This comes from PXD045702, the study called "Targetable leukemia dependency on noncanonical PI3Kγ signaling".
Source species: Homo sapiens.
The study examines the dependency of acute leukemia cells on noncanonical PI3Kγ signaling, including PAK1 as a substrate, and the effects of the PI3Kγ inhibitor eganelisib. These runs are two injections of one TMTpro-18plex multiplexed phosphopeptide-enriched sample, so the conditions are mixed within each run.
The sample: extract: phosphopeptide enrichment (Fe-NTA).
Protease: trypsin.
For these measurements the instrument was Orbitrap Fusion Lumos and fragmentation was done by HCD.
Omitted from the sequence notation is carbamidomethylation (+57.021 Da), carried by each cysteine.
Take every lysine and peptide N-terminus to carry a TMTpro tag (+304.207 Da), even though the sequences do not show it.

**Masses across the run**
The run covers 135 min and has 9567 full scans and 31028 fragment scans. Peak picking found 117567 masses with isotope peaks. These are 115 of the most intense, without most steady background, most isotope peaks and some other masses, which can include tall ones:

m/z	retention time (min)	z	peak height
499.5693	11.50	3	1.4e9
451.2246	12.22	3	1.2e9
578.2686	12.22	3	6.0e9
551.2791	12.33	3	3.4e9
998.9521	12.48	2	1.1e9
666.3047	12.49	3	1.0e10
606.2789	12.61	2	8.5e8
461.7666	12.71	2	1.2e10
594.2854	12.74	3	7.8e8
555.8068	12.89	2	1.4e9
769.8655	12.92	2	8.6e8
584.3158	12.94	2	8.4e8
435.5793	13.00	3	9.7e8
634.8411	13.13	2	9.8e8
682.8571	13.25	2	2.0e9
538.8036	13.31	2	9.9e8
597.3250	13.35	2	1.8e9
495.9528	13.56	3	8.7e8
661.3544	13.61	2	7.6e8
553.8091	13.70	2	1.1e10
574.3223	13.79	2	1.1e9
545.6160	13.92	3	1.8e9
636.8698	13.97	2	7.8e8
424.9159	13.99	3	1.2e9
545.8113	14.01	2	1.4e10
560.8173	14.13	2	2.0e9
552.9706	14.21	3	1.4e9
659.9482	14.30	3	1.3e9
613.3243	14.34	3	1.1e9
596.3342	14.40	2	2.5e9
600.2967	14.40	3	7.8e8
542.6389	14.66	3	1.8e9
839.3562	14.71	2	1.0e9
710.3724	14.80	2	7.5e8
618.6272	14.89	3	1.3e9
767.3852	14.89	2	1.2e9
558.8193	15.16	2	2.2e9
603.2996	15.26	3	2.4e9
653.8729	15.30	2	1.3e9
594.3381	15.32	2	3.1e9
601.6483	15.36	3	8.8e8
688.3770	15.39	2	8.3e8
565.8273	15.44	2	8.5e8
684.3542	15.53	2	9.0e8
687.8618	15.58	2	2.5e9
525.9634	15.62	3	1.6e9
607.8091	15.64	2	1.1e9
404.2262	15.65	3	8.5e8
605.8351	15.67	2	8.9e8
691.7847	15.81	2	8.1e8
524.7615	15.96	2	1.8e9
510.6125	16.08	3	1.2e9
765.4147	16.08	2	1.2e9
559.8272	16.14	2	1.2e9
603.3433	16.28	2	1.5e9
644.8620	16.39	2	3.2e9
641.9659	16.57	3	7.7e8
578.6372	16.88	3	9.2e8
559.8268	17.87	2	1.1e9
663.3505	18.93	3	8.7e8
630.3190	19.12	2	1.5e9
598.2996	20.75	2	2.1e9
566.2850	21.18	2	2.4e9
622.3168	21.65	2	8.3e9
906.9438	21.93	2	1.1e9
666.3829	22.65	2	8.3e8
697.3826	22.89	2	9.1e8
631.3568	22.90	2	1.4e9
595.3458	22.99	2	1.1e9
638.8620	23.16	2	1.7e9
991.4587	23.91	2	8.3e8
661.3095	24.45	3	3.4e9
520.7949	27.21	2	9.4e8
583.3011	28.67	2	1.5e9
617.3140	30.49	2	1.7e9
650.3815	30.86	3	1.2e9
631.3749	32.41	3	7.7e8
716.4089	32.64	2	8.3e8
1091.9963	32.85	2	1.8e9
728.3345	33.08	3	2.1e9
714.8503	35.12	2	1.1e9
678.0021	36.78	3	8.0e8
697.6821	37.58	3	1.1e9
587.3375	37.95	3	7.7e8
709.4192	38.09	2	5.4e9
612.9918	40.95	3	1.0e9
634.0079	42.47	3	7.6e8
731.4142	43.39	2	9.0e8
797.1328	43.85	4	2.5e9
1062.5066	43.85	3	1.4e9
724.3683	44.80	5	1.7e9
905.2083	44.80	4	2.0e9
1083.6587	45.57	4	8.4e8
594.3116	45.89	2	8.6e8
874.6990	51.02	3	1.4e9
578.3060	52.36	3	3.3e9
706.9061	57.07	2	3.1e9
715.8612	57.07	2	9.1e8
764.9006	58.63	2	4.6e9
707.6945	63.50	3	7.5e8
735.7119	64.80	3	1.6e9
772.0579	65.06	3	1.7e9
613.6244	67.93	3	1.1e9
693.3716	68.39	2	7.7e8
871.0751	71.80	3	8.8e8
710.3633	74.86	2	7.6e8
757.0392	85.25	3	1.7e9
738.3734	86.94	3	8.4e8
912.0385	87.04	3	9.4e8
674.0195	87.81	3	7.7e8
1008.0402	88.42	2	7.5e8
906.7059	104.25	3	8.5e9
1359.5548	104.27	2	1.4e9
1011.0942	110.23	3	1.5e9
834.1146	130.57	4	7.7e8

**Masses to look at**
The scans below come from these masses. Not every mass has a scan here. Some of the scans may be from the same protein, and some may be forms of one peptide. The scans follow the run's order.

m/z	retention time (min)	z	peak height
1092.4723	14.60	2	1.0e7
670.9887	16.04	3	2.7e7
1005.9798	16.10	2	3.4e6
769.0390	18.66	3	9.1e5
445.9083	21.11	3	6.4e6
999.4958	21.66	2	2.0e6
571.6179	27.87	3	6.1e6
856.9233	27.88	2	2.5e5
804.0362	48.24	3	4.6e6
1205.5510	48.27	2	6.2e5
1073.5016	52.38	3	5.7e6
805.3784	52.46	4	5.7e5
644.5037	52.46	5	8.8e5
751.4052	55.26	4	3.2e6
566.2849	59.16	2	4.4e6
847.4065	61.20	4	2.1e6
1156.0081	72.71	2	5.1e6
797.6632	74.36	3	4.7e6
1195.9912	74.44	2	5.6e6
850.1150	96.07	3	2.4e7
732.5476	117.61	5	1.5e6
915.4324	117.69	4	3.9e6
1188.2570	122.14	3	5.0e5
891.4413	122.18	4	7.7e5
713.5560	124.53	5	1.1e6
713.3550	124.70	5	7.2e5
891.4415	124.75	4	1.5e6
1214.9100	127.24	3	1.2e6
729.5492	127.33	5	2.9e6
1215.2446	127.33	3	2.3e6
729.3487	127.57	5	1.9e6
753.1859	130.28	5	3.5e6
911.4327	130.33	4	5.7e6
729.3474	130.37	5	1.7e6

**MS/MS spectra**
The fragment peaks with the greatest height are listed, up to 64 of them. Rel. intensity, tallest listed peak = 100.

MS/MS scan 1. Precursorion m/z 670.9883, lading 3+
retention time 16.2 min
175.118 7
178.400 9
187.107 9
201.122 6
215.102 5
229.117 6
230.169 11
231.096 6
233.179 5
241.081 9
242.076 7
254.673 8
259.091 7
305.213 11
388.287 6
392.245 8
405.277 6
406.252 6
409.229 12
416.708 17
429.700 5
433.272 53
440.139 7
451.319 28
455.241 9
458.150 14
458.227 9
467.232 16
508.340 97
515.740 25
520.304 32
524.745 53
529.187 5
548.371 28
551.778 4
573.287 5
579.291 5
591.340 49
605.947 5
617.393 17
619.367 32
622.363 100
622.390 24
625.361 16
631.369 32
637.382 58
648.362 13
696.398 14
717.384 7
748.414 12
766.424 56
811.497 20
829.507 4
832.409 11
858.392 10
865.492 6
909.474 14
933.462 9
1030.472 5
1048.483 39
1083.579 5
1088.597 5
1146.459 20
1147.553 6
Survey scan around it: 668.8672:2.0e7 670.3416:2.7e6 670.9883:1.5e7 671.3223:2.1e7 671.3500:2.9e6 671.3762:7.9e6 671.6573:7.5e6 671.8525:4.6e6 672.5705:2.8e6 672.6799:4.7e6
Peak assignments:
| m/z | ion |
|---|---|
| 451.319 | y1 |
| 508.340 | y2 |
| 254.673 | y2++ |
| 637.382 | y3 |
| 766.424 | y4 |
| 865.492 | y5 |
| 392.245 | b1 |
| 520.304 | b2 |
| 591.340 | b3 |
| 648.362 | b4 |
| 1146.459 | b8 |
| 619.367 | y3-H2O |
| 748.414 | y4-H2O |
| 717.384 | b5-H3PO4 |
| 832.409 | b6-H3PO4 |
| 933.462 | b7-H3PO4 |
| 1048.483 | b8-H3PO4 |
| 1147.553 | b9-H3PO4 |
| 187.107 | internal DV-CO |
| 201.122 | internal VE-CO |
| 215.102 | internal DV |
| 229.117 | internal VE |
| 231.096 | internal EE-CO |
| 241.081 | internal EE-H2O |
| 259.091 | internal EE |
| 305.213 | intact tag |
Candidate peptides:
* SQAGS(ph)DTDVEEGK 0.98
Protein: Mediator of DNA damage checkpoint protein 1 (MDC1, Q14676)

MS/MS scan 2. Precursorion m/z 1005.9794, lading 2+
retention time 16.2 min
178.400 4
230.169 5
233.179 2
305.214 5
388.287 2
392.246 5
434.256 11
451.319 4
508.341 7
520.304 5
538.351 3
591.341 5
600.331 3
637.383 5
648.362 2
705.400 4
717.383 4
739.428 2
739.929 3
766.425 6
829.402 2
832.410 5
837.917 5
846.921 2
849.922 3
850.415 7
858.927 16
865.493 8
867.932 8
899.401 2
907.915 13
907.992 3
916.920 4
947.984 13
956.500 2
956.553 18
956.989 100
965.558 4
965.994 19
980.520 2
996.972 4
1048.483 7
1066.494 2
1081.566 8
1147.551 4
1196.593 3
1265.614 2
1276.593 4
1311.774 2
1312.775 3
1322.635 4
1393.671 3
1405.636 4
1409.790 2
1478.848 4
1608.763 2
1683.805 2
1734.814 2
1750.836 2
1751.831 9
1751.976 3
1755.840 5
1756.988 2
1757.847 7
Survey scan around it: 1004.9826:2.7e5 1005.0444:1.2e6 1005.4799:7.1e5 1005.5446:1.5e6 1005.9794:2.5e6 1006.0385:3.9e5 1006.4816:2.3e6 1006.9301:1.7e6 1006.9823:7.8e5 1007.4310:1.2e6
Same neutral mass as scan 1, in a different charge state and at about the same time. Recurring here: that scan's b2, b3, b4, y1, y2, y3, y4 and y5.
Peak assignments:
| m/z | ion |
|---|---|
| 451.319 | y1 |
| 508.341 | y2 |
| 637.383 | y3 |
| 766.425 | y4 |
| 865.493 | y5 |
| 980.520 | y6 |
| 1081.566 | y7 |
| 1196.593 | y8 |
| 392.246 | b1 |
| 520.304 | b2 |
| 591.341 | b3 |
| 648.362 | b4 |
| 1265.614 | y9-H3PO4 |
| 1322.635 | y10-H3PO4 |
| 1393.671 | y11-H3PO4 |
| 717.383 | b5-H3PO4 |
| 832.410 | b6-H3PO4 |
| 1048.483 | b8-H3PO4 |
| 1147.551 | b9-H3PO4 |
| 1276.593 | b10-H3PO4 |
| 1405.636 | b11-H3PO4 |
| 956.989 | p-H3PO4++ |
| 996.972 | p-H2O++ |
| 305.214 | intact tag |
Candidate peptides:
* SQAGS(ph)DTDVEEGK 0.99
Protein: Mediator of DNA damage checkpoint protein 1 (MDC1, Q14676)

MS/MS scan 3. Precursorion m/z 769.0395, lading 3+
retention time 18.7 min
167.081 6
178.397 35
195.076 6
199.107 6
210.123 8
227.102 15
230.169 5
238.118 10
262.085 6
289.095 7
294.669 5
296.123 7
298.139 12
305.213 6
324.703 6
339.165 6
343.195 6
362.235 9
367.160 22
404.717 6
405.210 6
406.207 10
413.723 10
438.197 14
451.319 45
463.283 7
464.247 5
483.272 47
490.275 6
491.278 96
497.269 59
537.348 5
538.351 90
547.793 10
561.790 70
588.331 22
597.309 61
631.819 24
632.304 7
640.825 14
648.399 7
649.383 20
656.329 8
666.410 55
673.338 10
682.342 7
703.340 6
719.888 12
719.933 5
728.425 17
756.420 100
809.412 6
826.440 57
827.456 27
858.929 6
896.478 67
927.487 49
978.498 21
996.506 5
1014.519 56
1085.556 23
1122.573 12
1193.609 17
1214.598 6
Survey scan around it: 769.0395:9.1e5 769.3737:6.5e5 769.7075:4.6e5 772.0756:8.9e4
Peak assignments:
| m/z | ion |
|---|---|
| 451.319 | y1 |
| 538.351 | y2 |
| 666.410 | y3 |
| 826.440 | y4 |
| 413.723 | y4++ |
| 927.487 | y5 |
| 464.247 | y5++ |
| 1014.519 | y6 |
| 1085.556 | y7 |
| 1214.598 | y8 |
| 656.329 | y9++ |
| 362.235 | b1 |
| 491.278 | b2 |
| 588.331 | b3 |
| 756.420 | b5 |
| 827.456 | b6 |
| 648.399 | y3-H2O |
| 649.383 | y3-NH3 |
| 324.703 | y3-H2O++ |
| 809.412 | y4-NH3 |
| 404.717 | y4-H2O++ |
| 405.210 | y4-NH3++ |
| 996.506 | y6-H2O |
| 858.929 | y14-H3PO4++ |
| 896.478 | b7-H3PO4 |
| 1122.573 | b9-H3PO4 |
| 1193.609 | b10-H3PO4 |
| 463.283 | a2 |
| 728.425 | a5 |
| 199.107 | internal EP-CO |
| 227.102 | internal EP |
| 262.085 | internal TC |
| 289.095 | internal CQ |
| 298.139 | internal PEA |
| 305.213 | intact tag |
Candidate peptides:
* GEPPAAS(ph)PEASTCQSK 0.99
Protein: Probable helicase senataxin (SETX, Q7Z333)

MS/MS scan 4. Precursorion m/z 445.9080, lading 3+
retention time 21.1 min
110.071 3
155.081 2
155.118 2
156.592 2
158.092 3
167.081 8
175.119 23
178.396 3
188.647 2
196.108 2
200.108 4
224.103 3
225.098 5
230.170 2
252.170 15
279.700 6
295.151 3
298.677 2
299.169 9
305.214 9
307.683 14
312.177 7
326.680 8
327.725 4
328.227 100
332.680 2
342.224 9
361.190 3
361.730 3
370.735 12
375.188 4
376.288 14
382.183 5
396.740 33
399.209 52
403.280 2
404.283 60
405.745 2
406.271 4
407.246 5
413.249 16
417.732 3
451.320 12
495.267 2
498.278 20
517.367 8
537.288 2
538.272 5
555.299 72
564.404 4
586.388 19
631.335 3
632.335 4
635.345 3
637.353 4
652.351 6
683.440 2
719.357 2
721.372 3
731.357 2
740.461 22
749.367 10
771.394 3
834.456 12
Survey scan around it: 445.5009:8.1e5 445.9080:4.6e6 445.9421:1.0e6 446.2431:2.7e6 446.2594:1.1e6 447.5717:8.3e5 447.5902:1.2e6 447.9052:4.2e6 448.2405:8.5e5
Peak assignments:
| m/z | ion |
|---|---|
| 175.119 | y1 |
| 312.177 | y2 |
| 156.592 | y2++ |
| 399.209 | y3 |
| 200.108 | y3++ |
| 498.278 | y4 |
| 555.299 | y5 |
| 652.351 | y6 |
| 326.680 | y6++ |
| 404.283 | b1 |
| 517.367 | b2 |
| 158.092 | y1-NH3 |
| 295.151 | y2-NH3 |
| 382.183 | y3-NH3 |
| 537.288 | y5-H2O |
| 538.272 | y5-NH3 |
| 721.372 | y7-H3PO4 |
| 361.190 | y7-H3PO4++ |
| 834.456 | y8-H3PO4 |
| 417.732 | y8-H3PO4++ |
| 586.388 | b3-H3PO4 |
| 683.440 | b4-H3PO4 |
| 740.461 | b5-H3PO4 |
| 376.288 | a1 |
| 413.249 | p-H3PO4+++ |
| 155.081 | internal PG |
| 225.098 | internal SH |
| 110.071 | H immonium |
| 305.214 | intact tag |
Candidate peptides:
* VLS(ph)PGVSHR 0.99
Protein: Mediator of DNA damage checkpoint protein 1 (MDC1, Q14676)

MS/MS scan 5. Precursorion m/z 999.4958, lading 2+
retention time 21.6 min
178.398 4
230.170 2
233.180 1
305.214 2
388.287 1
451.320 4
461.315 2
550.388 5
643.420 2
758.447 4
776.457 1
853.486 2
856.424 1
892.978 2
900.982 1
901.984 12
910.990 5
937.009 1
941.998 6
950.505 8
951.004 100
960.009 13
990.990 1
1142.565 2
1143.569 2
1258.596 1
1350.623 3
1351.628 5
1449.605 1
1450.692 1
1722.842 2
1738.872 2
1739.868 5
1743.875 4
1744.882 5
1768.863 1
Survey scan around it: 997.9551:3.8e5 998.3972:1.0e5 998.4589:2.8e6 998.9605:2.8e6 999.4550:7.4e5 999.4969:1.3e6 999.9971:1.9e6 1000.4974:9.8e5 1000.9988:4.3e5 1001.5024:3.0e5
Peak assignments:
| m/z | ion |
|---|---|
| 451.320 | y1 |
| 550.388 | y2 |
| 853.486 | y5 |
| 1142.565 | y7 |
| 461.315 | b1 |
| 856.424 | b4 |
| 643.420 | b3-H3PO4 |
| 758.447 | b4-H3PO4 |
| 1350.623 | b9-H3PO4 |
| 950.505 | p-H3PO4++ |
| 990.990 | p-NH3++ |
| 305.214 | intact tag |
| 1143.569 | y7 iso1 |
Candidate peptides:
* RLS(ph)DCESTDVK 0.99
Protein: Probable helicase senataxin (SETX, Q7Z333)

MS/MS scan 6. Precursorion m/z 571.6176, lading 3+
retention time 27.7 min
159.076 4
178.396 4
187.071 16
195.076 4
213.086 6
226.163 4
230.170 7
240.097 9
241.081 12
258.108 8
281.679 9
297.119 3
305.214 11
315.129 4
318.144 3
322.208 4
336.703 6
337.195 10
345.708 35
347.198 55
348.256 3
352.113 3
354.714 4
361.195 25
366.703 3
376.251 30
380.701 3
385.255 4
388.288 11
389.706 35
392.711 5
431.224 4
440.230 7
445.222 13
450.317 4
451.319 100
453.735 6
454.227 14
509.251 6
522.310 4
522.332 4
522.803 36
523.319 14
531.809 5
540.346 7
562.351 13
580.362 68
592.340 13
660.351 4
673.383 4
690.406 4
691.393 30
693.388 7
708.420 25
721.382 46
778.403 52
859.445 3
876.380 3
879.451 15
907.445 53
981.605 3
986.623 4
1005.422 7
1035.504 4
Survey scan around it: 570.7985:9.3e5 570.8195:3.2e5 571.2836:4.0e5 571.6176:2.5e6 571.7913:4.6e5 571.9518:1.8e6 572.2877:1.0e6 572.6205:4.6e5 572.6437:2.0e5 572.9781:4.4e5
Peak assignments:
| m/z | ion |
|---|---|
| 451.319 | y1 |
| 226.163 | y1++ |
| 580.362 | y2 |
| 708.420 | y3 |
| 354.714 | y3++ |
| 376.251 | b1 |
| 523.319 | b2 |
| 876.380 | b5 |
| 1005.422 | b6 |
| 562.351 | y2-H2O |
| 281.679 | y2-H2O++ |
| 690.406 | y3-H2O |
| 691.393 | y3-NH3 |
| 345.708 | y3-H2O++ |
| 592.340 | b3-H3PO4 |
| 721.382 | b4-H3PO4 |
| 778.403 | b5-H3PO4 |
| 907.445 | b6-H3PO4 |
| 1035.504 | b7-H3PO4 |
| 348.256 | a1 |
| 159.076 | internal EG-CO |
| 187.071 | internal EG |
| 240.097 | internal EQ-H2O |
| 258.108 | internal EQ |
| 297.119 | internal GEQ-H2O |
| 315.129 | internal GEQ |
| 305.214 | intact tag |
Candidate peptides:
* AFS(ph)EGEQEK 0.99
Protein: Probable helicase senataxin (SETX, Q7Z333)

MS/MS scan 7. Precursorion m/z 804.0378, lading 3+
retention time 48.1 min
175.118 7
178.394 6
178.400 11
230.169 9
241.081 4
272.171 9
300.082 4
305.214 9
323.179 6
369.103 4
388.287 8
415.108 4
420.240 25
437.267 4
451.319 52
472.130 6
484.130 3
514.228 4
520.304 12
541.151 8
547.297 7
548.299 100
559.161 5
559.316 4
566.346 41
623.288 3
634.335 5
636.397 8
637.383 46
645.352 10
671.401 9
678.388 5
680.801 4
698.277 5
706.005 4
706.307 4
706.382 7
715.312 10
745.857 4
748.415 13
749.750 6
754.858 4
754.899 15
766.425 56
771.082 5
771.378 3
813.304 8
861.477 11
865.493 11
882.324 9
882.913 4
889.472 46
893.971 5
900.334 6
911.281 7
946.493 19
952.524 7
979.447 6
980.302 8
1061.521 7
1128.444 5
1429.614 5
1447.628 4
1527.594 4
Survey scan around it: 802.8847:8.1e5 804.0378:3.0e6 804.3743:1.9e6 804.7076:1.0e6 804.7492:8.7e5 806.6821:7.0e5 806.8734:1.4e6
Peak assignments:
| m/z | ion |
|---|---|
| 451.319 | y1 |
| 566.346 | y2 |
| 637.383 | y3 |
| 766.425 | y4 |
| 865.493 | y5 |
| 952.524 | y6 |
| 420.240 | b1 |
| 548.299 | b2 |
| 645.352 | b3 |
| 889.472 | b5 |
| 946.493 | b6 |
| 1061.521 | b7 |
| 748.415 | y4-H2O |
| 882.913 | y14-H3PO4++ |
| 1447.628 | b11-H3PO4 |
| 1527.594 | b11-H2O |
| 520.304 | a2 |
| 861.477 | a5 |
| 771.378 | p-H3PO4+++ |
| 514.228 | internal PPFGD |
| 305.214 | intact tag |
Candidate peptides:
* DQPPFGDS(ph)DDSVEADK 0.99
Protein: Mediator of DNA damage checkpoint protein 1 (MDC1, Q14676)

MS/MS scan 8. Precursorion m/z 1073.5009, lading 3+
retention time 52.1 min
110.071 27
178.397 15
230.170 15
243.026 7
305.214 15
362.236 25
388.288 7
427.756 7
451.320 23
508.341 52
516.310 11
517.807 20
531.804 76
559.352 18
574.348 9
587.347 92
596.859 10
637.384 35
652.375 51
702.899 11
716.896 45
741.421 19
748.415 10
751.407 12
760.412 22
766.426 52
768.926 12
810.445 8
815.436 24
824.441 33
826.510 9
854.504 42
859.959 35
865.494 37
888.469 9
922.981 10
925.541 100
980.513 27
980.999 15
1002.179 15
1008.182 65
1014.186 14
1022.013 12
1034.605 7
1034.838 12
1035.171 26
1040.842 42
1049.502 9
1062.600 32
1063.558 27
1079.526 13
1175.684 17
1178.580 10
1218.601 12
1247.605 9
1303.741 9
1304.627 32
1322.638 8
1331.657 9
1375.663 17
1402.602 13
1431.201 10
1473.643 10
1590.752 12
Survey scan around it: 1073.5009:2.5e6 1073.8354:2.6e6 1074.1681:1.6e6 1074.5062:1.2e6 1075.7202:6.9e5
Relative to scan 2, the neutral mass is about 1207.54 Da heavier. Shared peaks include scan 2's y1, y2, y3, y4, y5 and y6.
Peak assignments:
| m/z | ion |
|---|---|
| 451.320 | y1 |
| 508.341 | y2 |
| 637.384 | y3 |
| 766.426 | y4 |
| 865.494 | y5 |
| 980.513 | y6 |
| 362.236 | b1 |
| 516.310 | b3 |
| 587.347 | b4 |
| 741.421 | b6 |
| 854.504 | b7 |
| 925.541 | b8 |
| 1062.600 | b9 |
| 531.804 | b9++ |
| 1175.684 | b10 |
| 1303.741 | b11 |
| 652.375 | b11++ |
| 716.896 | b12++ |
| 760.412 | b13++ |
| 824.441 | b14++ |
| 859.959 | b15++ |
| 888.469 | b16++ |
| 748.415 | y4-H2O |
| 1063.558 | y7-H3PO4 |
| 1178.580 | y8-H3PO4 |
| 1402.602 | y10-H3PO4 |
| 1473.643 | y11-H3PO4 |
| 751.407 | b13-H2O++ |
| 815.436 | b14-H2O++ |
| 922.981 | b17-H3PO4++ |
| 559.352 | a4 |
| 826.510 | a7 |
| 1034.605 | a9 |
| 1040.842 | p-H3PO4+++ |
| 110.071 | H immonium |
| 305.214 | intact tag |
Candidate peptides:
* GPGAPGLAHLQESQAGS(ph)DT(ph)DVEEGK 0.99
Protein: Mediator of DNA damage checkpoint protein 1 (MDC1, Q14676)

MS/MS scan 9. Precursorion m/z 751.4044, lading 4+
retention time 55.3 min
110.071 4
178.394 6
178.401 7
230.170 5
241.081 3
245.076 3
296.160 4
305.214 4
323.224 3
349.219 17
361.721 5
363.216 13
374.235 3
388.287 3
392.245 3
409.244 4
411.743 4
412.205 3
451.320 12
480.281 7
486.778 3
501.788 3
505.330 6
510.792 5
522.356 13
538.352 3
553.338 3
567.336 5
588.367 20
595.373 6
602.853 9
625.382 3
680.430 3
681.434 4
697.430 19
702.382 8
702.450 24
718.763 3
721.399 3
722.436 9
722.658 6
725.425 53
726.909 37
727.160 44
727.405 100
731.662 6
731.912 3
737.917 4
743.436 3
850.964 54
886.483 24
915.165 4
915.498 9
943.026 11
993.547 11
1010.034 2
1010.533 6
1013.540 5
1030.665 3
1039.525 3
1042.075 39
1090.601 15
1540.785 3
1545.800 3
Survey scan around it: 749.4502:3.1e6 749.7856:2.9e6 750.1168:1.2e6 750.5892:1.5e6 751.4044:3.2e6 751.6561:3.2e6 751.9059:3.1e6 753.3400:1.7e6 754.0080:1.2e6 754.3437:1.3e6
Peak assignments:
| m/z | ion |
|---|---|
| 451.320 | y1 |
| 538.352 | y2 |
| 625.382 | y3 |
| 722.436 | y4 |
| 361.721 | y4++ |
| 737.917 | y12++ |
| 850.964 | y14++ |
| 886.483 | y15++ |
| 943.026 | y16++ |
| 993.547 | y17++ |
| 1042.075 | y18++ |
| 1090.601 | y19++ |
| 727.405 | y19+++ |
| 392.245 | b1 |
| 505.330 | b2 |
| 412.205 | b4++ |
| 588.367 | b3-H3PO4 |
| 725.425 | b4-H3PO4 |
| 363.216 | b4-H3PO4++ |
| 411.743 | b5-H3PO4++ |
| 510.792 | b7-H3PO4++ |
| 567.336 | b8-H3PO4++ |
| 602.853 | b9-H3PO4++ |
| 726.909 | p-H3PO4++++ |
| 296.160 | internal PPT |
| 409.244 | internal PPTI |
| 480.281 | internal PPTIA |
| 110.071 | H immonium |
| 305.214 | intact tag |
| 727.160 | p-H3PO4++++ iso1 |
Candidate peptides:
* SLT(ph)HPPTIAPEGSRPQGGLPSSK 0.98
Protein: Probable helicase senataxin (SETX, Q7Z333)

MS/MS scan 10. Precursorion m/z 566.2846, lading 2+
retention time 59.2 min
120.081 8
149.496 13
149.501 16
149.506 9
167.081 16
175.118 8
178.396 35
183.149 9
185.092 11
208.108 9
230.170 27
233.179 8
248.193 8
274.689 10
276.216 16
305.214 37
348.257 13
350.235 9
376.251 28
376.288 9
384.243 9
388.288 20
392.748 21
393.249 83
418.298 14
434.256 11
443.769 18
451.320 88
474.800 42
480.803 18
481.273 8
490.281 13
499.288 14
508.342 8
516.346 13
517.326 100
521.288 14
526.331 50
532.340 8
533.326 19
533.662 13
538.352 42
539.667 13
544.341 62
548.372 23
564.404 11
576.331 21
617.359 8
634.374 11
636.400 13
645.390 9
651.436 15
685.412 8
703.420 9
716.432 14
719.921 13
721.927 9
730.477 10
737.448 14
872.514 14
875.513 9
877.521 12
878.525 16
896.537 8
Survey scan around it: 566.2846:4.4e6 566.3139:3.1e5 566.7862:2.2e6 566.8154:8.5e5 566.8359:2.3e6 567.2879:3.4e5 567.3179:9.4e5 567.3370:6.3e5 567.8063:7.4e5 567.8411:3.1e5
Peak assignments: none
Candidate peptides: no peptide assigned

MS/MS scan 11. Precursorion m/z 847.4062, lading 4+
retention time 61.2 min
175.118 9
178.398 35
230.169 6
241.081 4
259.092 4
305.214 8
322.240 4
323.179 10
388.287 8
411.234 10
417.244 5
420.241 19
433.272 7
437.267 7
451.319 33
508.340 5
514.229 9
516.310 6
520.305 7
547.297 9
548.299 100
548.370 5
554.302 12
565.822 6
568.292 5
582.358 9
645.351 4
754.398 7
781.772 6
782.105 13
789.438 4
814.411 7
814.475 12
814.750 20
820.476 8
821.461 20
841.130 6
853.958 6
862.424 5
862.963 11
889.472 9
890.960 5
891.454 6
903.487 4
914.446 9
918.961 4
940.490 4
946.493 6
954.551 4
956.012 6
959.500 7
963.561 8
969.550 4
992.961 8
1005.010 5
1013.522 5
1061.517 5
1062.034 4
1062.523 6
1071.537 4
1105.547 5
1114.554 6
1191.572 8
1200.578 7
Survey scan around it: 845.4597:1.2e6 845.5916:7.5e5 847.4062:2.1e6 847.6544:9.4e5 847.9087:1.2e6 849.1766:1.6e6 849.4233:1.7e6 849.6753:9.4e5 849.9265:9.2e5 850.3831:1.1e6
Compared with scan 7, this peptide measures about 976.50 Da heavier. The peaks in common include scan 7's b1, b2, b3, b5, b6 and b7.
Peak assignments:
| m/z | ion |
|---|---|
| 175.118 | y1 |
| 417.244 | y3 |
| 554.302 | y4 |
| 821.461 | y7 |
| 411.234 | y7++ |
| 754.398 | y10++ |
| 1005.010 | y15++ |
| 1062.523 | y16++ |
| 420.241 | b1 |
| 548.299 | b2 |
| 645.351 | b3 |
| 889.472 | b5 |
| 946.493 | b6 |
| 1061.517 | b7 |
| 862.963 | y13-H3PO4++ |
| 956.012 | y15-H3PO4++ |
| 1013.522 | y16-H3PO4++ |
| 1114.554 | y18-H3PO4++ |
| 1200.578 | y20-H3PO4++ |
| 1191.572 | b17-NH3++ |
| 520.305 | a2 |
| 514.229 | internal PPFGD |
| 305.214 | intact tag |
Candidate peptides:
* DQPPFGDSDDSVEADKSS(ph)PGIHLER 0.90
* DQPPFGDSDDSVEADKS(ph)SPGIHLER 0.10
Protein: Mediator of DNA damage checkpoint protein 1 (MDC1, Q14676)

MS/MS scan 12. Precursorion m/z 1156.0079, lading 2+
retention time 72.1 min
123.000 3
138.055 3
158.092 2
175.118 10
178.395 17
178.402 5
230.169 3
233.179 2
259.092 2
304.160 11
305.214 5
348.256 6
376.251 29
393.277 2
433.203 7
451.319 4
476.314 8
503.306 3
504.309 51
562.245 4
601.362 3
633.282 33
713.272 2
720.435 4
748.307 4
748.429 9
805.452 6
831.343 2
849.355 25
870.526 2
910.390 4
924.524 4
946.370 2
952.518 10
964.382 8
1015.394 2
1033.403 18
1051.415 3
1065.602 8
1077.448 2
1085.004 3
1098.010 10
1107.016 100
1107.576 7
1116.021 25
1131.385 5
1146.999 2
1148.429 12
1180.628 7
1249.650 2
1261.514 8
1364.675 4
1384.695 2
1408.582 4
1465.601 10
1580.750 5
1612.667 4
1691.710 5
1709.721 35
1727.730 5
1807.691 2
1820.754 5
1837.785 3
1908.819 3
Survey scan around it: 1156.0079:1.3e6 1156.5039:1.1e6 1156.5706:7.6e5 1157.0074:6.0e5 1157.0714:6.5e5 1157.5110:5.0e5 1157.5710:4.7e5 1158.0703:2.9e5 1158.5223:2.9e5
Peak assignments:
| m/z | ion |
|---|---|
| 175.118 | y1 |
| 304.160 | y2 |
| 433.203 | y3 |
| 562.245 | y4 |
| 633.282 | y5 |
| 748.307 | y6 |
| 849.355 | y7 |
| 964.382 | y8 |
| 1131.385 | y9 |
| 1807.691 | y15 |
| 376.251 | b1 |
| 504.309 | b2 |
| 601.362 | b3 |
| 748.429 | b4 |
| 805.452 | b5 |
| 952.518 | b6 |
| 1065.602 | b7 |
| 1180.628 | b8 |
| 158.092 | y1-NH3 |
| 831.343 | y7-H2O |
| 946.370 | y8-H2O |
| 1033.403 | y9-H3PO4 |
| 1148.429 | y10-H3PO4 |
| 1261.514 | y11-H3PO4 |
| 1408.582 | y12-H3PO4 |
| 1465.601 | y13-H3PO4 |
| 1612.667 | y14-H3PO4 |
| 1709.721 | y15-H3PO4 |
| 1837.785 | y16-H3PO4 |
| 1249.650 | b9-H3PO4 |
| 1364.675 | b10-H3PO4 |
| 1580.750 | b12-H3PO4 |
| 348.256 | a1 |
| 476.314 | a2 |
| 720.435 | a4 |
| 924.524 | a6 |
| 1107.016 | p-H3PO4++ |
| 1146.999 | p-H2O++ |
| 259.092 | internal EE |
| 305.214 | intact tag |
Candidate peptides:
* AQPFGFIDS(ph)DTDAEEER 0.99
Protein: Mediator of DNA damage checkpoint protein 1 (MDC1, Q14676)

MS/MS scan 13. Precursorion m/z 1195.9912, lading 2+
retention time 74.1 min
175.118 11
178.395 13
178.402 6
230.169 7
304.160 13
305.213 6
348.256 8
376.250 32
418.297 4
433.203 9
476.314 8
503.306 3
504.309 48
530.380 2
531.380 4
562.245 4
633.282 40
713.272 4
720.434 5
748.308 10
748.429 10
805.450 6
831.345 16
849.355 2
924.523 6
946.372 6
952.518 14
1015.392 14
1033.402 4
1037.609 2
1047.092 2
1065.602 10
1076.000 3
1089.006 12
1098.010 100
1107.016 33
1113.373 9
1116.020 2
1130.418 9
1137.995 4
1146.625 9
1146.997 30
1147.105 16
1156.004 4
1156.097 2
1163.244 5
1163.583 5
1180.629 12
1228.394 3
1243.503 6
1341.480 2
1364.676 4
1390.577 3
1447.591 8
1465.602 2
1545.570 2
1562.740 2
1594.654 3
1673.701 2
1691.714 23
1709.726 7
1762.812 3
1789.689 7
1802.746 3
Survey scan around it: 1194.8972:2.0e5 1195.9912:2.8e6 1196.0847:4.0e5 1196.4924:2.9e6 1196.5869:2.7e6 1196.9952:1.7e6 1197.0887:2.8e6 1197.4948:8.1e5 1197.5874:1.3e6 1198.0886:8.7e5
Compared with scan 12, the neutral mass is about 79.97 Da heavier. Recurring here: that scan's b7, b8, y1, y2, y3, y4, y5 and y6.
Peak assignments:
| m/z | ion |
|---|---|
| 175.118 | y1 |
| 304.160 | y2 |
| 433.203 | y3 |
| 562.245 | y4 |
| 633.282 | y5 |
| 748.308 | y6 |
| 376.250 | b1 |
| 504.309 | b2 |
| 748.429 | b4 |
| 805.450 | b5 |
| 952.518 | b6 |
| 1065.602 | b7 |
| 1180.629 | b8 |
| 831.345 | y7-H3PO4 |
| 946.372 | y8-H3PO4 |
| 1113.373 | y9-H3PO4 |
| 1228.394 | y10-H3PO4 |
| 1341.480 | y11-H3PO4 |
| 1545.570 | y13-H3PO4 |
| 1789.689 | y15-H3PO4 |
| 1364.676 | b10-H3PO4 |
| 348.256 | a1 |
| 476.314 | a2 |
| 720.434 | a4 |
| 924.523 | a6 |
| 1037.609 | a7 |
| 1146.997 | p-H3PO4++ |
| 305.213 | intact tag |
Candidate peptides:
* AQPFGFIDS(ph)DT(ph)DAEEER 0.99
Protein: Mediator of DNA damage checkpoint protein 1 (MDC1, Q14676)

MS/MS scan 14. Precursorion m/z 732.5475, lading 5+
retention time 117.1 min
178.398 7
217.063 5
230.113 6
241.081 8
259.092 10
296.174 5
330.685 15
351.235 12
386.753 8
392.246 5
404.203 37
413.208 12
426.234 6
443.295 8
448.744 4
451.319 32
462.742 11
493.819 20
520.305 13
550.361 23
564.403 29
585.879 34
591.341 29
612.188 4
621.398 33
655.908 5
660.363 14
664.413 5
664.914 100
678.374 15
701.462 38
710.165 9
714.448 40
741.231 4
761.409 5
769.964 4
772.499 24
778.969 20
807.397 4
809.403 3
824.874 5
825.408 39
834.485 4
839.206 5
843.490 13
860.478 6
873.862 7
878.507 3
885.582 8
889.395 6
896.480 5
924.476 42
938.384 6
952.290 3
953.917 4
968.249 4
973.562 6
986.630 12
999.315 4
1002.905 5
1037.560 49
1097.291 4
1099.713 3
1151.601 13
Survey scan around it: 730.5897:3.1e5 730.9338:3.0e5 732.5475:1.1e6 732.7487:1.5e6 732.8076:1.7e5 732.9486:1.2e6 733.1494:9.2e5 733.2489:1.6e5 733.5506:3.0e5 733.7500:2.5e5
Peak assignments:
| m/z | ion |
|---|---|
| 451.319 | y1 |
| 564.403 | y2 |
| 701.462 | y3 |
| 351.235 | y3++ |
| 772.499 | y4 |
| 386.753 | y4++ |
| 885.582 | y5 |
| 443.295 | y5++ |
| 986.630 | y6 |
| 493.819 | y6++ |
| 1099.713 | y7 |
| 550.361 | y7++ |
| 585.879 | y8++ |
| 621.398 | y9++ |
| 664.914 | y10++ |
| 714.448 | y11++ |
| 778.969 | y12++ |
| 843.490 | y13++ |
| 392.246 | b1 |
| 520.305 | b2 |
| 591.341 | b3 |
| 678.374 | b4 |
| 825.408 | b5 |
| 924.476 | b6 |
| 1037.560 | b7 |
| 1151.601 | b8 |
| 655.908 | y10-H2O++ |
| 769.964 | y12-H2O++ |
| 834.485 | y13-H2O++ |
| 660.363 | b4-H2O |
| 761.409 | b5-CH4SO |
| 807.397 | b5-H2O |
| 860.478 | b6-CH4SO |
| 973.562 | b7-CH4SO |
| 896.480 | a6 |
| 230.113 | internal SAA |
| 241.081 | internal EE-H2O |
| 259.092 | internal EE |
Candidate peptides:
* SQASM(ox)VINS(ph)DT(ph)DDEEEVSAALTLAHLK 0.98
Protein: Mediator of DNA damage checkpoint protein 1 (MDC1, Q14676)

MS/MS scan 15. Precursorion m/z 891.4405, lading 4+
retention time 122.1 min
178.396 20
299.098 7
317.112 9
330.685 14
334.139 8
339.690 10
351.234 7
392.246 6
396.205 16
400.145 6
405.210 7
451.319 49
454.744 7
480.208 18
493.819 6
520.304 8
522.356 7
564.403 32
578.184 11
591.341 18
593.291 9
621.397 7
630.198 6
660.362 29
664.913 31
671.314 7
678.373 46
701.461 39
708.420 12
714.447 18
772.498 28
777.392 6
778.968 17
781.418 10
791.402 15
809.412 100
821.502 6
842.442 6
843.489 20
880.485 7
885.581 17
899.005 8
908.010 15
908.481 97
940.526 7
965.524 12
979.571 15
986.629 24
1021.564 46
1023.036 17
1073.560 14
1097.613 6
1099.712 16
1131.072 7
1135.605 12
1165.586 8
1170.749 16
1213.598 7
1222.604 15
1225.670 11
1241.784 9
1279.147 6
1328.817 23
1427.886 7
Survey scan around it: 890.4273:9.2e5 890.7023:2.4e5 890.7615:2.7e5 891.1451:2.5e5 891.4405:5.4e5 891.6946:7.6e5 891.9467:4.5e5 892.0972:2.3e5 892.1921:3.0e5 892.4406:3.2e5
Relative to scan 14, the neutral mass is about 95.97 Da lighter. Shared peaks include that scan's y6, y6++, y7, y9++, y10++, y11++, y12++ and y13++.
Peak assignments:
| m/z | ion |
|---|---|
| 451.319 | y1 |
| 564.403 | y2 |
| 701.461 | y3 |
| 351.234 | y3++ |
| 772.498 | y4 |
| 885.581 | y5 |
| 986.629 | y6 |
| 493.819 | y6++ |
| 1099.712 | y7 |
| 1170.749 | y8 |
| 1241.784 | y9 |
| 621.397 | y9++ |
| 1328.817 | y10 |
| 664.913 | y10++ |
| 1427.886 | y11 |
| 714.447 | y11++ |
| 778.968 | y12++ |
| 843.489 | y13++ |
| 908.010 | y14++ |
| 965.524 | y15++ |
| 1023.036 | y16++ |
| 1073.560 | y17++ |
| 1131.072 | y18++ |
| 392.246 | b1 |
| 520.304 | b2 |
| 591.341 | b3 |
| 678.373 | b4 |
| 809.412 | b5 |
| 908.481 | b6 |
| 1021.564 | b7 |
| 1135.605 | b8 |
| 899.005 | y14-H2O++ |
| 1165.586 | y19-H3PO4++ |
| 1222.604 | y20-H3PO4++ |
| 1279.147 | y21-H3PO4++ |
| 660.362 | b4-H2O |
| 791.402 | b5-H2O |
| 781.418 | a5 |
| 880.485 | a6 |
Candidate peptides:
* SQASMVINS(ph)DTDDEEEVSAALTLAHLK 0.90
* SQASMVINSDT(ph)DDEEEVSAALTLAHLK 0.05
Protein: Mediator of DNA damage checkpoint protein 1 (MDC1, Q14676)

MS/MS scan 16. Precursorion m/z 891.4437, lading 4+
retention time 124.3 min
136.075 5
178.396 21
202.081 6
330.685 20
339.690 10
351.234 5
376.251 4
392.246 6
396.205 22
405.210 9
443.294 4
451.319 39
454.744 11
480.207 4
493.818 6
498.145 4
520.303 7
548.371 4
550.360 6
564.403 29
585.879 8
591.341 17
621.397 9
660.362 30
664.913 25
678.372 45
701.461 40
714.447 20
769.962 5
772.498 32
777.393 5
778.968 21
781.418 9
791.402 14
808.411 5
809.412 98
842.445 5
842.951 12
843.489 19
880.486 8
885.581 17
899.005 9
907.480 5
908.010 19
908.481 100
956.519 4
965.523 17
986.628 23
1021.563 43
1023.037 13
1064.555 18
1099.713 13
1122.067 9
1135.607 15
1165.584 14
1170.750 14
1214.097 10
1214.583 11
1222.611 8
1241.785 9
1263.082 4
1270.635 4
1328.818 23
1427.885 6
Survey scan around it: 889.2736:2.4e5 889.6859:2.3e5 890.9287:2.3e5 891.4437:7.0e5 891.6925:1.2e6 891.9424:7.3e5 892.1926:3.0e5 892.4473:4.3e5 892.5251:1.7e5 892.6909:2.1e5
The same precursor as scan 15, but 2 min later. A modification may sit on another residue here, which would move the fragments between the two sites. Recurring here: scan 15's y10++, y11, y11++, y12++, y13++, y14++, y15++ and y16++.
Peak assignments:
| m/z | ion |
|---|---|
| 451.319 | y1 |
| 564.403 | y2 |
| 701.461 | y3 |
| 351.234 | y3++ |
| 772.498 | y4 |
| 885.581 | y5 |
| 443.294 | y5++ |
| 986.628 | y6 |
| 493.818 | y6++ |
| 1099.713 | y7 |
| 550.360 | y7++ |
| 1170.750 | y8 |
| 585.879 | y8++ |
| 1241.785 | y9 |
| 621.397 | y9++ |
| 1328.818 | y10 |
| 664.913 | y10++ |
| 1427.885 | y11 |
| 714.447 | y11++ |
| 778.968 | y12++ |
| 843.489 | y13++ |
| 908.010 | y14++ |
| 965.523 | y15++ |
| 1023.037 | y16++ |
| 1214.583 | y19++ |
| 392.246 | b1 |
| 520.303 | b2 |
| 591.341 | b3 |
| 678.372 | b4 |
| 809.412 | b5 |
| 908.481 | b6 |
| 1021.563 | b7 |
| 1135.607 | b8 |
| 769.962 | y12-H2O++ |
| 899.005 | y14-H2O++ |
| 956.519 | y15-H2O++ |
| 1064.555 | y17-H3PO4++ |
| 1122.067 | y18-H3PO4++ |
| 1165.584 | y19-H3PO4++ |
| 1222.611 | y20-H3PO4++ |
| 1263.082 | y20-NH3++ |
| 660.362 | b4-H2O |
| 791.402 | b5-H2O |
| 781.418 | a5 |
| 880.486 | a6 |
| 202.081 | internal NS |
Candidate peptides:
* SQASMVINSDT(ph)DDEEEVSAALTLAHLK 0.90
* SQASMVINS(ph)DTDDEEEVSAALTLAHLK 0.10
Protein: Mediator of DNA damage checkpoint protein 1 (MDC1, Q14676)

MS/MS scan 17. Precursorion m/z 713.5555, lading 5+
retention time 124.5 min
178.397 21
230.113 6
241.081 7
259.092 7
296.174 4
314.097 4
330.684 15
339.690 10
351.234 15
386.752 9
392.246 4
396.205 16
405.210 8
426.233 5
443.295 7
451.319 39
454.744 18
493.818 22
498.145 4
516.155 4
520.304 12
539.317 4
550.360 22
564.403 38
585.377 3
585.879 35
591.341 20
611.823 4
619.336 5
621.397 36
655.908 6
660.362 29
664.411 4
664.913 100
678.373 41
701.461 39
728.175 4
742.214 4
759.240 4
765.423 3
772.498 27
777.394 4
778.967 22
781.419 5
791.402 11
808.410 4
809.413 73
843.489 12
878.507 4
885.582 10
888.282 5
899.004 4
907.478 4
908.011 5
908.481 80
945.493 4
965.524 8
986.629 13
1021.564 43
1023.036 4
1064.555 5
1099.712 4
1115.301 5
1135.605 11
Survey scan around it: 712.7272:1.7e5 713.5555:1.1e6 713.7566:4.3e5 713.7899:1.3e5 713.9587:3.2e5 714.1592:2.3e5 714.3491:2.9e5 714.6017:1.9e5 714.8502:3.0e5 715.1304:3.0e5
Peak assignments:
| m/z | ion |
|---|---|
| 451.319 | y1 |
| 564.403 | y2 |
| 701.461 | y3 |
| 351.234 | y3++ |
| 772.498 | y4 |
| 386.752 | y4++ |
| 885.582 | y5 |
| 443.295 | y5++ |
| 986.629 | y6 |
| 493.818 | y6++ |
| 1099.712 | y7 |
| 550.360 | y7++ |
| 585.879 | y8++ |
| 621.397 | y9++ |
| 664.913 | y10++ |
| 778.967 | y12++ |
| 843.489 | y13++ |
| 908.011 | y14++ |
| 965.524 | y15++ |
| 1023.036 | y16++ |
| 392.246 | b1 |
| 520.304 | b2 |
| 591.341 | b3 |
| 678.373 | b4 |
| 809.413 | b5 |
| 908.481 | b6 |
| 1021.564 | b7 |
| 1135.605 | b8 |
| 655.908 | y10-H2O++ |
| 899.004 | y14-H2O++ |
| 1064.555 | y17-H3PO4++ |
| 660.362 | b4-H2O |
| 791.402 | b5-H2O |
| 781.419 | a5 |
| 230.113 | internal SAA |
| 241.081 | internal EE-H2O |
| 259.092 | internal EE |
Candidate peptides:
* SQASMVINSDT(ph)DDEEEVSAALTLAHLK as its M+1 isotope 0.90
* SQASMVINS(ph)DTDDEEEVSAALTLAHLK as its M+1 isotope 0.10
Protein: Mediator of DNA damage checkpoint protein 1 (MDC1, Q14676)

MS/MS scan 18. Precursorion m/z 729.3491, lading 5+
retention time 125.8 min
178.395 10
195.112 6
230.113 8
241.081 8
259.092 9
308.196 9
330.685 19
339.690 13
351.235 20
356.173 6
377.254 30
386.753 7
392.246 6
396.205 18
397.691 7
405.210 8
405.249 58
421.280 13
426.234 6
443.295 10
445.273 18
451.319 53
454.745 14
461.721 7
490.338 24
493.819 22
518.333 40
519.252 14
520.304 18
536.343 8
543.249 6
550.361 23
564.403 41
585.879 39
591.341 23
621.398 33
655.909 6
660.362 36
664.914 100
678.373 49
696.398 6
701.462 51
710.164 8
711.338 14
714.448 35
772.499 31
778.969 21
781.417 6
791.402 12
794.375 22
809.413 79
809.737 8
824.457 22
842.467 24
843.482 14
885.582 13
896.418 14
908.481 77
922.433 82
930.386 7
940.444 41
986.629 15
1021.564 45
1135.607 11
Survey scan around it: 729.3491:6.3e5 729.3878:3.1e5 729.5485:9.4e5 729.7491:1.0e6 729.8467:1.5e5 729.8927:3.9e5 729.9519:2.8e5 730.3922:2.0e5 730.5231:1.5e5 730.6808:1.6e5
Against scan 16, this peptide measures about 79.96 Da heavier. Recurring here: scan 16's y6, y6++, y7++, y8++, y9++, y10++, y11++ and y12++.
Peak assignments:
| m/z | ion |
|---|---|
| 451.319 | y1 |
| 564.403 | y2 |
| 701.462 | y3 |
| 351.235 | y3++ |
| 772.499 | y4 |
| 386.753 | y4++ |
| 885.582 | y5 |
| 443.295 | y5++ |
| 986.629 | y6 |
| 493.819 | y6++ |
| 550.361 | y7++ |
| 585.879 | y8++ |
| 621.398 | y9++ |
| 664.914 | y10++ |
| 714.448 | y11++ |
| 778.969 | y12++ |
| 392.246 | b1 |
| 520.304 | b2 |
| 591.341 | b3 |
| 678.373 | b4 |
| 809.413 | b5 |
| 908.481 | b6 |
| 1021.564 | b7 |
| 1135.607 | b8 |
| 655.909 | y10-H2O++ |
| 660.362 | b4-H2O |
| 791.402 | b5-H2O |
| 781.417 | a5 |
| 230.113 | internal SAA |
| 241.081 | internal EE-H2O |
| 259.092 | internal EE |
Candidate peptides:
* SQASMVINS(ph)DT(ph)DDEEEVSAALTLAHLK 0.99
Protein: Mediator of DNA damage checkpoint protein 1 (MDC1, Q14676)

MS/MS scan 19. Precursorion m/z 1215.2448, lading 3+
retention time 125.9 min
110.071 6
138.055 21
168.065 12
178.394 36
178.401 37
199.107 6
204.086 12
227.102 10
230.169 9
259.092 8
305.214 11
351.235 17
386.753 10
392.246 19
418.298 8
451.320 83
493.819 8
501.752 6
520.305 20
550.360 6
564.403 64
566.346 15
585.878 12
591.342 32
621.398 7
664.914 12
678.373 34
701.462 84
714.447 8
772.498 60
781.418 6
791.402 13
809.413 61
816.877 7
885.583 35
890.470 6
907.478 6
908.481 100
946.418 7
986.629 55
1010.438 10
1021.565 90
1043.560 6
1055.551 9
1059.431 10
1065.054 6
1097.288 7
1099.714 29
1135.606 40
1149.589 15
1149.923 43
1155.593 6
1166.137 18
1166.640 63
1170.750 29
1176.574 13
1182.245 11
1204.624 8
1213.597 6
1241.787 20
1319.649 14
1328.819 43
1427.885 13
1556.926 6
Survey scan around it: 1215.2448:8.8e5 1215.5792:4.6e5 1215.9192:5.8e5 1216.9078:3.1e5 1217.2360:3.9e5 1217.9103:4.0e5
Peak assignments:
| m/z | ion |
|---|---|
| 451.320 | y1 |
| 564.403 | y2 |
| 701.462 | y3 |
| 351.235 | y3++ |
| 772.498 | y4 |
| 386.753 | y4++ |
| 885.583 | y5 |
| 986.629 | y6 |
| 493.819 | y6++ |
| 1099.714 | y7 |
| 550.360 | y7++ |
| 1170.750 | y8 |
| 585.878 | y8++ |
| 1241.787 | y9 |
| 621.398 | y9++ |
| 1328.819 | y10 |
| 664.914 | y10++ |
| 1427.885 | y11 |
| 714.447 | y11++ |
| 1556.926 | y12 |
| 392.246 | b1 |
| 520.305 | b2 |
| 591.342 | b3 |
| 678.373 | b4 |
| 809.413 | b5 |
| 908.481 | b6 |
| 1021.565 | b7 |
| 1135.606 | b8 |
| 791.402 | b5-H2O |
| 890.470 | b6-H2O |
| 1204.624 | b9-H3PO4 |
| 1319.649 | b10-H3PO4 |
| 781.418 | a5 |
| 1182.245 | p-H3PO4+++ |
| 259.092 | internal EE |
| 110.071 | H immonium |
| 305.214 | intact tag |
Candidate peptides:
* SQASMVINS(ph)DT(ph)DDEEEVSAALTLAHLK as its M+1 isotope 0.99
Protein: Mediator of DNA damage checkpoint protein 1 (MDC1, Q14676)

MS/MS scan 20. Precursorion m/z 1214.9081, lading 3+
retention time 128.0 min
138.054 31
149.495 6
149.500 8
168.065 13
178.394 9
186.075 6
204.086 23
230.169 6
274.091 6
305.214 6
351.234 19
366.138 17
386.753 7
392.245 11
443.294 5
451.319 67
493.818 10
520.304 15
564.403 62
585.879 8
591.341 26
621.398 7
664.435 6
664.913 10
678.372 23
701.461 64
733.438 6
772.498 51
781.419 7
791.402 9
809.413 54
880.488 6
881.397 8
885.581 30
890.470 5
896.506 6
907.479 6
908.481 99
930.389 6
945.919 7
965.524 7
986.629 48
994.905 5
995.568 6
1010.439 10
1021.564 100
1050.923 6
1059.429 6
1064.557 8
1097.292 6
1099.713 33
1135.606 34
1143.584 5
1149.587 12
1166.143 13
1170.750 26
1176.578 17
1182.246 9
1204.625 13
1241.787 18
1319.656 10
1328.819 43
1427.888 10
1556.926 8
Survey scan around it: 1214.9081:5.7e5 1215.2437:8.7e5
Same neutral mass as scan 18, in a different charge state, but 2 min later. The peaks in common include scan 18's y4++, y5, y5++, y6, y6++, y8++, y9++ and y10++.
Peak assignments:
| m/z | ion |
|---|---|
| 451.319 | y1 |
| 564.403 | y2 |
| 701.461 | y3 |
| 351.234 | y3++ |
| 772.498 | y4 |
| 386.753 | y4++ |
| 885.581 | y5 |
| 443.294 | y5++ |
| 986.629 | y6 |
| 493.818 | y6++ |
| 1099.713 | y7 |
| 1170.750 | y8 |
| 585.879 | y8++ |
| 1241.787 | y9 |
| 621.398 | y9++ |
| 1328.819 | y10 |
| 664.913 | y10++ |
| 1427.888 | y11 |
| 1556.926 | y12 |
| 965.524 | y15++ |
| 392.245 | b1 |
| 520.304 | b2 |
| 591.341 | b3 |
| 678.372 | b4 |
| 809.413 | b5 |
| 908.481 | b6 |
| 1021.564 | b7 |
| 1135.606 | b8 |
| 1064.557 | y17-H3PO4++ |
| 791.402 | b5-H2O |
| 890.470 | b6-H2O |
| 1204.625 | b9-H3PO4 |
| 1319.656 | b10-H3PO4 |
| 781.419 | a5 |
| 880.488 | a6 |
| 1182.246 | p-H3PO4+++ |
| 305.214 | intact tag |
Candidate peptides:
* SQASMVINS(ph)DT(ph)DDEEEVSAALTLAHLK 0.99
Protein: Mediator of DNA damage checkpoint protein 1 (MDC1, Q14676)

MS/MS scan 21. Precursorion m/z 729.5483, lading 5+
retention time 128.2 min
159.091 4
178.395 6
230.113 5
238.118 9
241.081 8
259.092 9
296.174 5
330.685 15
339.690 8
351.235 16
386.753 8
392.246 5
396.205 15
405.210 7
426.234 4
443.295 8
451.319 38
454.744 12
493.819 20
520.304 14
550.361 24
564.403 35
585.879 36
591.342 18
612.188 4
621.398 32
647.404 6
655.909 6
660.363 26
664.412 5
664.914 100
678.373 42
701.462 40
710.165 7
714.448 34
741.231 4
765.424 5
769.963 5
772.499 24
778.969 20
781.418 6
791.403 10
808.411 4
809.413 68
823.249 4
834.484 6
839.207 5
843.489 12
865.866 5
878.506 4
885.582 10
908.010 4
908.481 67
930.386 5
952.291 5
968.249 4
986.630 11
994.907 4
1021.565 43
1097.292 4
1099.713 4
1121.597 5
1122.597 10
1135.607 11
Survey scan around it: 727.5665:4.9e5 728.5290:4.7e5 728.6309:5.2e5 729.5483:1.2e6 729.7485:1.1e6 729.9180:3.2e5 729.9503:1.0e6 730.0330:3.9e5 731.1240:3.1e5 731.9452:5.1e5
Peak assignments:
| m/z | ion |
|---|---|
| 451.319 | y1 |
| 564.403 | y2 |
| 701.462 | y3 |
| 351.235 | y3++ |
| 772.499 | y4 |
| 386.753 | y4++ |
| 885.582 | y5 |
| 443.295 | y5++ |
| 986.630 | y6 |
| 493.819 | y6++ |
| 1099.713 | y7 |
| 550.361 | y7++ |
| 585.879 | y8++ |
| 621.398 | y9++ |
| 664.914 | y10++ |
| 714.448 | y11++ |
| 778.969 | y12++ |
| 843.489 | y13++ |
| 908.010 | y14++ |
| 392.246 | b1 |
| 520.304 | b2 |
| 591.342 | b3 |
| 678.373 | b4 |
| 809.413 | b5 |
| 908.481 | b6 |
| 1021.565 | b7 |
| 1135.607 | b8 |
| 655.909 | y10-H2O++ |
| 769.963 | y12-H2O++ |
| 834.484 | y13-H2O++ |
| 660.363 | b4-H2O |
| 791.403 | b5-H2O |
| 781.418 | a5 |
| 230.113 | internal SAA |
| 241.081 | internal EE-H2O |
| 259.092 | internal EE |
Candidate peptides:
* SQASMVINS(ph)DT(ph)DDEEEVSAALTLAHLK as its M+1 isotope 0.99
Protein: Mediator of DNA damage checkpoint protein 1 (MDC1, Q14676)

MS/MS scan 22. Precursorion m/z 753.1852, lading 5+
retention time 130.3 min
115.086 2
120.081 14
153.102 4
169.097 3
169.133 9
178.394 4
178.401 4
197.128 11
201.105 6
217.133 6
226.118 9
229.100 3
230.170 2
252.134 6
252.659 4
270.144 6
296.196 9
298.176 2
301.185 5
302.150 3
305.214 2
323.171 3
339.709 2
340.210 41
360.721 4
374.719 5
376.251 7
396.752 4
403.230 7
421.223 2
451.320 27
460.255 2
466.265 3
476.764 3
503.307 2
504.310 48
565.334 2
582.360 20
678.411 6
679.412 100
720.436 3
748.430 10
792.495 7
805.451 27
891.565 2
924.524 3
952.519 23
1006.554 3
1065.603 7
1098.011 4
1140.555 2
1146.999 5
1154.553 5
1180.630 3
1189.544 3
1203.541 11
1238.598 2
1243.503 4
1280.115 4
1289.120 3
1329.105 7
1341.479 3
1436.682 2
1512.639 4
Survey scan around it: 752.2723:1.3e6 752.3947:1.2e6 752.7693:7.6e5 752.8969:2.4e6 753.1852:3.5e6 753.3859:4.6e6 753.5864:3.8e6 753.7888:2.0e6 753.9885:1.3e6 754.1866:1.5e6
Relative to scan 13, the neutral mass is about 1370.92 Da heavier. Shared peaks include that scan's b1, b2, b4, b5, b6, b7 and b8.
Peak assignments:
| m/z | ion |
|---|---|
| 451.320 | y1 |
| 582.360 | y2 |
| 679.412 | y3 |
| 340.210 | y3++ |
| 792.495 | y4 |
| 396.752 | y4++ |
| 891.565 | y5 |
| 376.251 | b1 |
| 504.310 | b2 |
| 748.430 | b4 |
| 805.451 | b5 |
| 952.519 | b6 |
| 1065.603 | b7 |
| 1180.630 | b8 |
| 1146.999 | b17++ |
| 1203.541 | b18++ |
| 565.334 | y2-NH3 |
| 1098.011 | b17-H3PO4++ |
| 1154.553 | b18-H3PO4++ |
| 1238.598 | b20-H3PO4++ |
| 1289.120 | b21-H3PO4++ |
| 1329.105 | b21-H2O++ |
| 720.436 | a4 |
| 924.524 | a6 |
| 169.097 | internal PA |
| 169.133 | internal PV-CO |
| 197.128 | internal PV |
| 201.105 | internal PM-CO |
| 226.118 | internal QP |
| 229.100 | internal PM |
| 252.134 | internal PAT-H2O |
| 270.144 | internal PAT |
| 296.196 | internal PVV |
| 298.176 | internal TPV |
| 302.150 | internal PFG |
| 466.265 | internal PATPV |
| 120.081 | F immonium |
| 305.214 | intact tag |
Candidate peptides:
* AQPFGFIDS(ph)DTDAEEERIPATPVVIPMK 0.70
* AQPFGFIDSDT(ph)DAEEERIPATPVVIPMK 0.25
Protein: Mediator of DNA damage checkpoint protein 1 (MDC1, Q14676)

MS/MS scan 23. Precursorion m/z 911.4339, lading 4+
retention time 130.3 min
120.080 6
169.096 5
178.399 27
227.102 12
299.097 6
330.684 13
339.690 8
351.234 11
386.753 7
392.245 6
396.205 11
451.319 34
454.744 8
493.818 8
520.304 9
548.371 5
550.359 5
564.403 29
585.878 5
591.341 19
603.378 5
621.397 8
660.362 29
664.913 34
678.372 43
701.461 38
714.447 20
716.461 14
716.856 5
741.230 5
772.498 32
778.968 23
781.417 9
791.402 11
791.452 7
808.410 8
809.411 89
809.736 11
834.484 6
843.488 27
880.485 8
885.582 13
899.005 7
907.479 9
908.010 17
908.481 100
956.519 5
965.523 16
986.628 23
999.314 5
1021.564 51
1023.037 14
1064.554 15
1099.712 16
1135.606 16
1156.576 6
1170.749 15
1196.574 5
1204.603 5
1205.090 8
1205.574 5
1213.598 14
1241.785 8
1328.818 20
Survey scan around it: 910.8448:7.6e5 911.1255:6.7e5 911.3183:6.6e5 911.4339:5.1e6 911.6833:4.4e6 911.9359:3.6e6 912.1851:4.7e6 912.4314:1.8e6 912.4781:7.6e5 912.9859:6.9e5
Same neutral mass as scan 18, in a different charge state, but 5 min later. Shared peaks include that scan's y6, y6++, y7++, y8++, y9++, y10++, y11++ and y12++.
Peak assignments:
| m/z | ion |
|---|---|
| 451.319 | y1 |
| 564.403 | y2 |
| 701.461 | y3 |
| 351.234 | y3++ |
| 772.498 | y4 |
| 386.753 | y4++ |
| 885.582 | y5 |
| 986.628 | y6 |
| 493.818 | y6++ |
| 1099.712 | y7 |
| 550.359 | y7++ |
| 1170.749 | y8 |
| 585.878 | y8++ |
| 1241.785 | y9 |
| 621.397 | y9++ |
| 1328.818 | y10 |
| 664.913 | y10++ |
| 714.447 | y11++ |
| 778.968 | y12++ |
| 843.488 | y13++ |
| 908.010 | y14++ |
| 965.523 | y15++ |
| 1023.037 | y16++ |
| 392.245 | b1 |
| 520.304 | b2 |
| 591.341 | b3 |
| 678.372 | b4 |
| 809.411 | b5 |
| 908.481 | b6 |
| 1021.564 | b7 |
| 1135.606 | b8 |
| 834.484 | y13-H2O++ |
| 899.005 | y14-H2O++ |
| 956.519 | y15-H2O++ |
| 1064.554 | y17-H3PO4++ |
| 1205.574 | y19-H3PO4++ |
| 660.362 | b4-H2O |
| 791.402 | b5-H2O |
| 781.417 | a5 |
| 880.485 | a6 |
Candidate peptides:
* SQASMVINS(ph)DT(ph)DDEEEVSAALTLAHLK 0.99
Protein: Mediator of DNA damage checkpoint protein 1 (MDC1, Q14676)

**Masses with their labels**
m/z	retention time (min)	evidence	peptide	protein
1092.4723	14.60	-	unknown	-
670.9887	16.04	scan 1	SQAGS(ph)DTDVEEGK	MDC1
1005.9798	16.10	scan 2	SQAGS(ph)DTDVEEGK	MDC1
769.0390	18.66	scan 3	GEPPAAS(ph)PEASTCQSK	SETX
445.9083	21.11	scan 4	VLS(ph)PGVSHR	MDC1
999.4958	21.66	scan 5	RLS(ph)DCESTDVK	SETX
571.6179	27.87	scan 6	AFS(ph)EGEQEK	SETX
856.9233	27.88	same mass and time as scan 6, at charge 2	AFS(ph)EGEQEK	SETX
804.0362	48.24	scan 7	DQPPFGDS(ph)DDSVEADK	MDC1
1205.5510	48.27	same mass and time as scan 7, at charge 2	DQPPFGDS(ph)DDSVEADK	MDC1
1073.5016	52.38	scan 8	GPGAPGLAHLQESQAGS(ph)DT(ph)DVEEGK	MDC1
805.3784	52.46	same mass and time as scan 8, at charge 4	GPGAPGLAHLQESQAGS(ph)DT(ph)DVEEGK	MDC1
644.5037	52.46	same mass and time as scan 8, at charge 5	GPGAPGLAHLQESQAGS(ph)DT(ph)DVEEGK	MDC1
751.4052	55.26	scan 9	SLT(ph)HPPTIAPEGSRPQGGLPSSK	SETX
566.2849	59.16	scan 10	unknown	-
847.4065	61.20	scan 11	DQPPFGDSDDSVEADKSS(ph)PGIHLER (site uncertain)	MDC1
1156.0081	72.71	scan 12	AQPFGFIDS(ph)DTDAEEER	MDC1
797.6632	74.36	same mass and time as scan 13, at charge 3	AQPFGFIDS(ph)DT(ph)DAEEER	MDC1
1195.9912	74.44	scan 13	AQPFGFIDS(ph)DT(ph)DAEEER	MDC1
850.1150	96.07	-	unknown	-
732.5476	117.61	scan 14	SQASM(ox)VINS(ph)DT(ph)DDEEEVSAALTLAHLK	MDC1
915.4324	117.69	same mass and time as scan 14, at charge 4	SQASM(ox)VINS(ph)DT(ph)DDEEEVSAALTLAHLK	MDC1
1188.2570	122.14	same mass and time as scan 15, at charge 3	SQASMVINS(ph)DTDDEEEVSAALTLAHLK (site uncertain)	MDC1
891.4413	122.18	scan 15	SQASMVINS(ph)DTDDEEEVSAALTLAHLK (site uncertain)	MDC1
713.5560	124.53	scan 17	SQASMVINSDT(ph)DDEEEVSAALTLAHLK as its M+1 isotope (site uncertain)	MDC1
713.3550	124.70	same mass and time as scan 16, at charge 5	SQASMVINSDT(ph)DDEEEVSAALTLAHLK (site uncertain)	MDC1
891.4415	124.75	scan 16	SQASMVINSDT(ph)DDEEEVSAALTLAHLK (site uncertain)	MDC1
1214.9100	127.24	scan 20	SQASMVINS(ph)DT(ph)DDEEEVSAALTLAHLK	MDC1
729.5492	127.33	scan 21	SQASMVINS(ph)DT(ph)DDEEEVSAALTLAHLK as its M+1 isotope	MDC1
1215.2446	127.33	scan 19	SQASMVINS(ph)DT(ph)DDEEEVSAALTLAHLK as its M+1 isotope	MDC1
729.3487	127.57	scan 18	SQASMVINS(ph)DT(ph)DDEEEVSAALTLAHLK	MDC1
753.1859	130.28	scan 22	AQPFGFIDS(ph)DTDAEEERIPATPVVIPMK (site uncertain)	MDC1
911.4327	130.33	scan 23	SQASMVINS(ph)DT(ph)DDEEEVSAALTLAHLK	MDC1
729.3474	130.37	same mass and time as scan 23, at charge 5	SQASMVINS(ph)DT(ph)DDEEEVSAALTLAHLK	MDC1

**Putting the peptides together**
- Scans 1, 2, 4, 7, 8, 11, 12, 13, 14, 15, 16, 17, 18, 19, 20, 21, 22 and 23: 8 peptides of Mediator of DNA damage checkpoint protein 1 (MDC1, Q14676). These scans cover residues 106-114, 321-348, 360-384, 394-420 and 488-512 of its 2089 residues.
- Scans 3, 5, 6 and 9: 4 peptides of Probable helicase senataxin (SETX, Q7Z333). These scans cover residues 1364-1374, 2472-2494, 2606-2621 and 2637-2645 of its 2677 residues.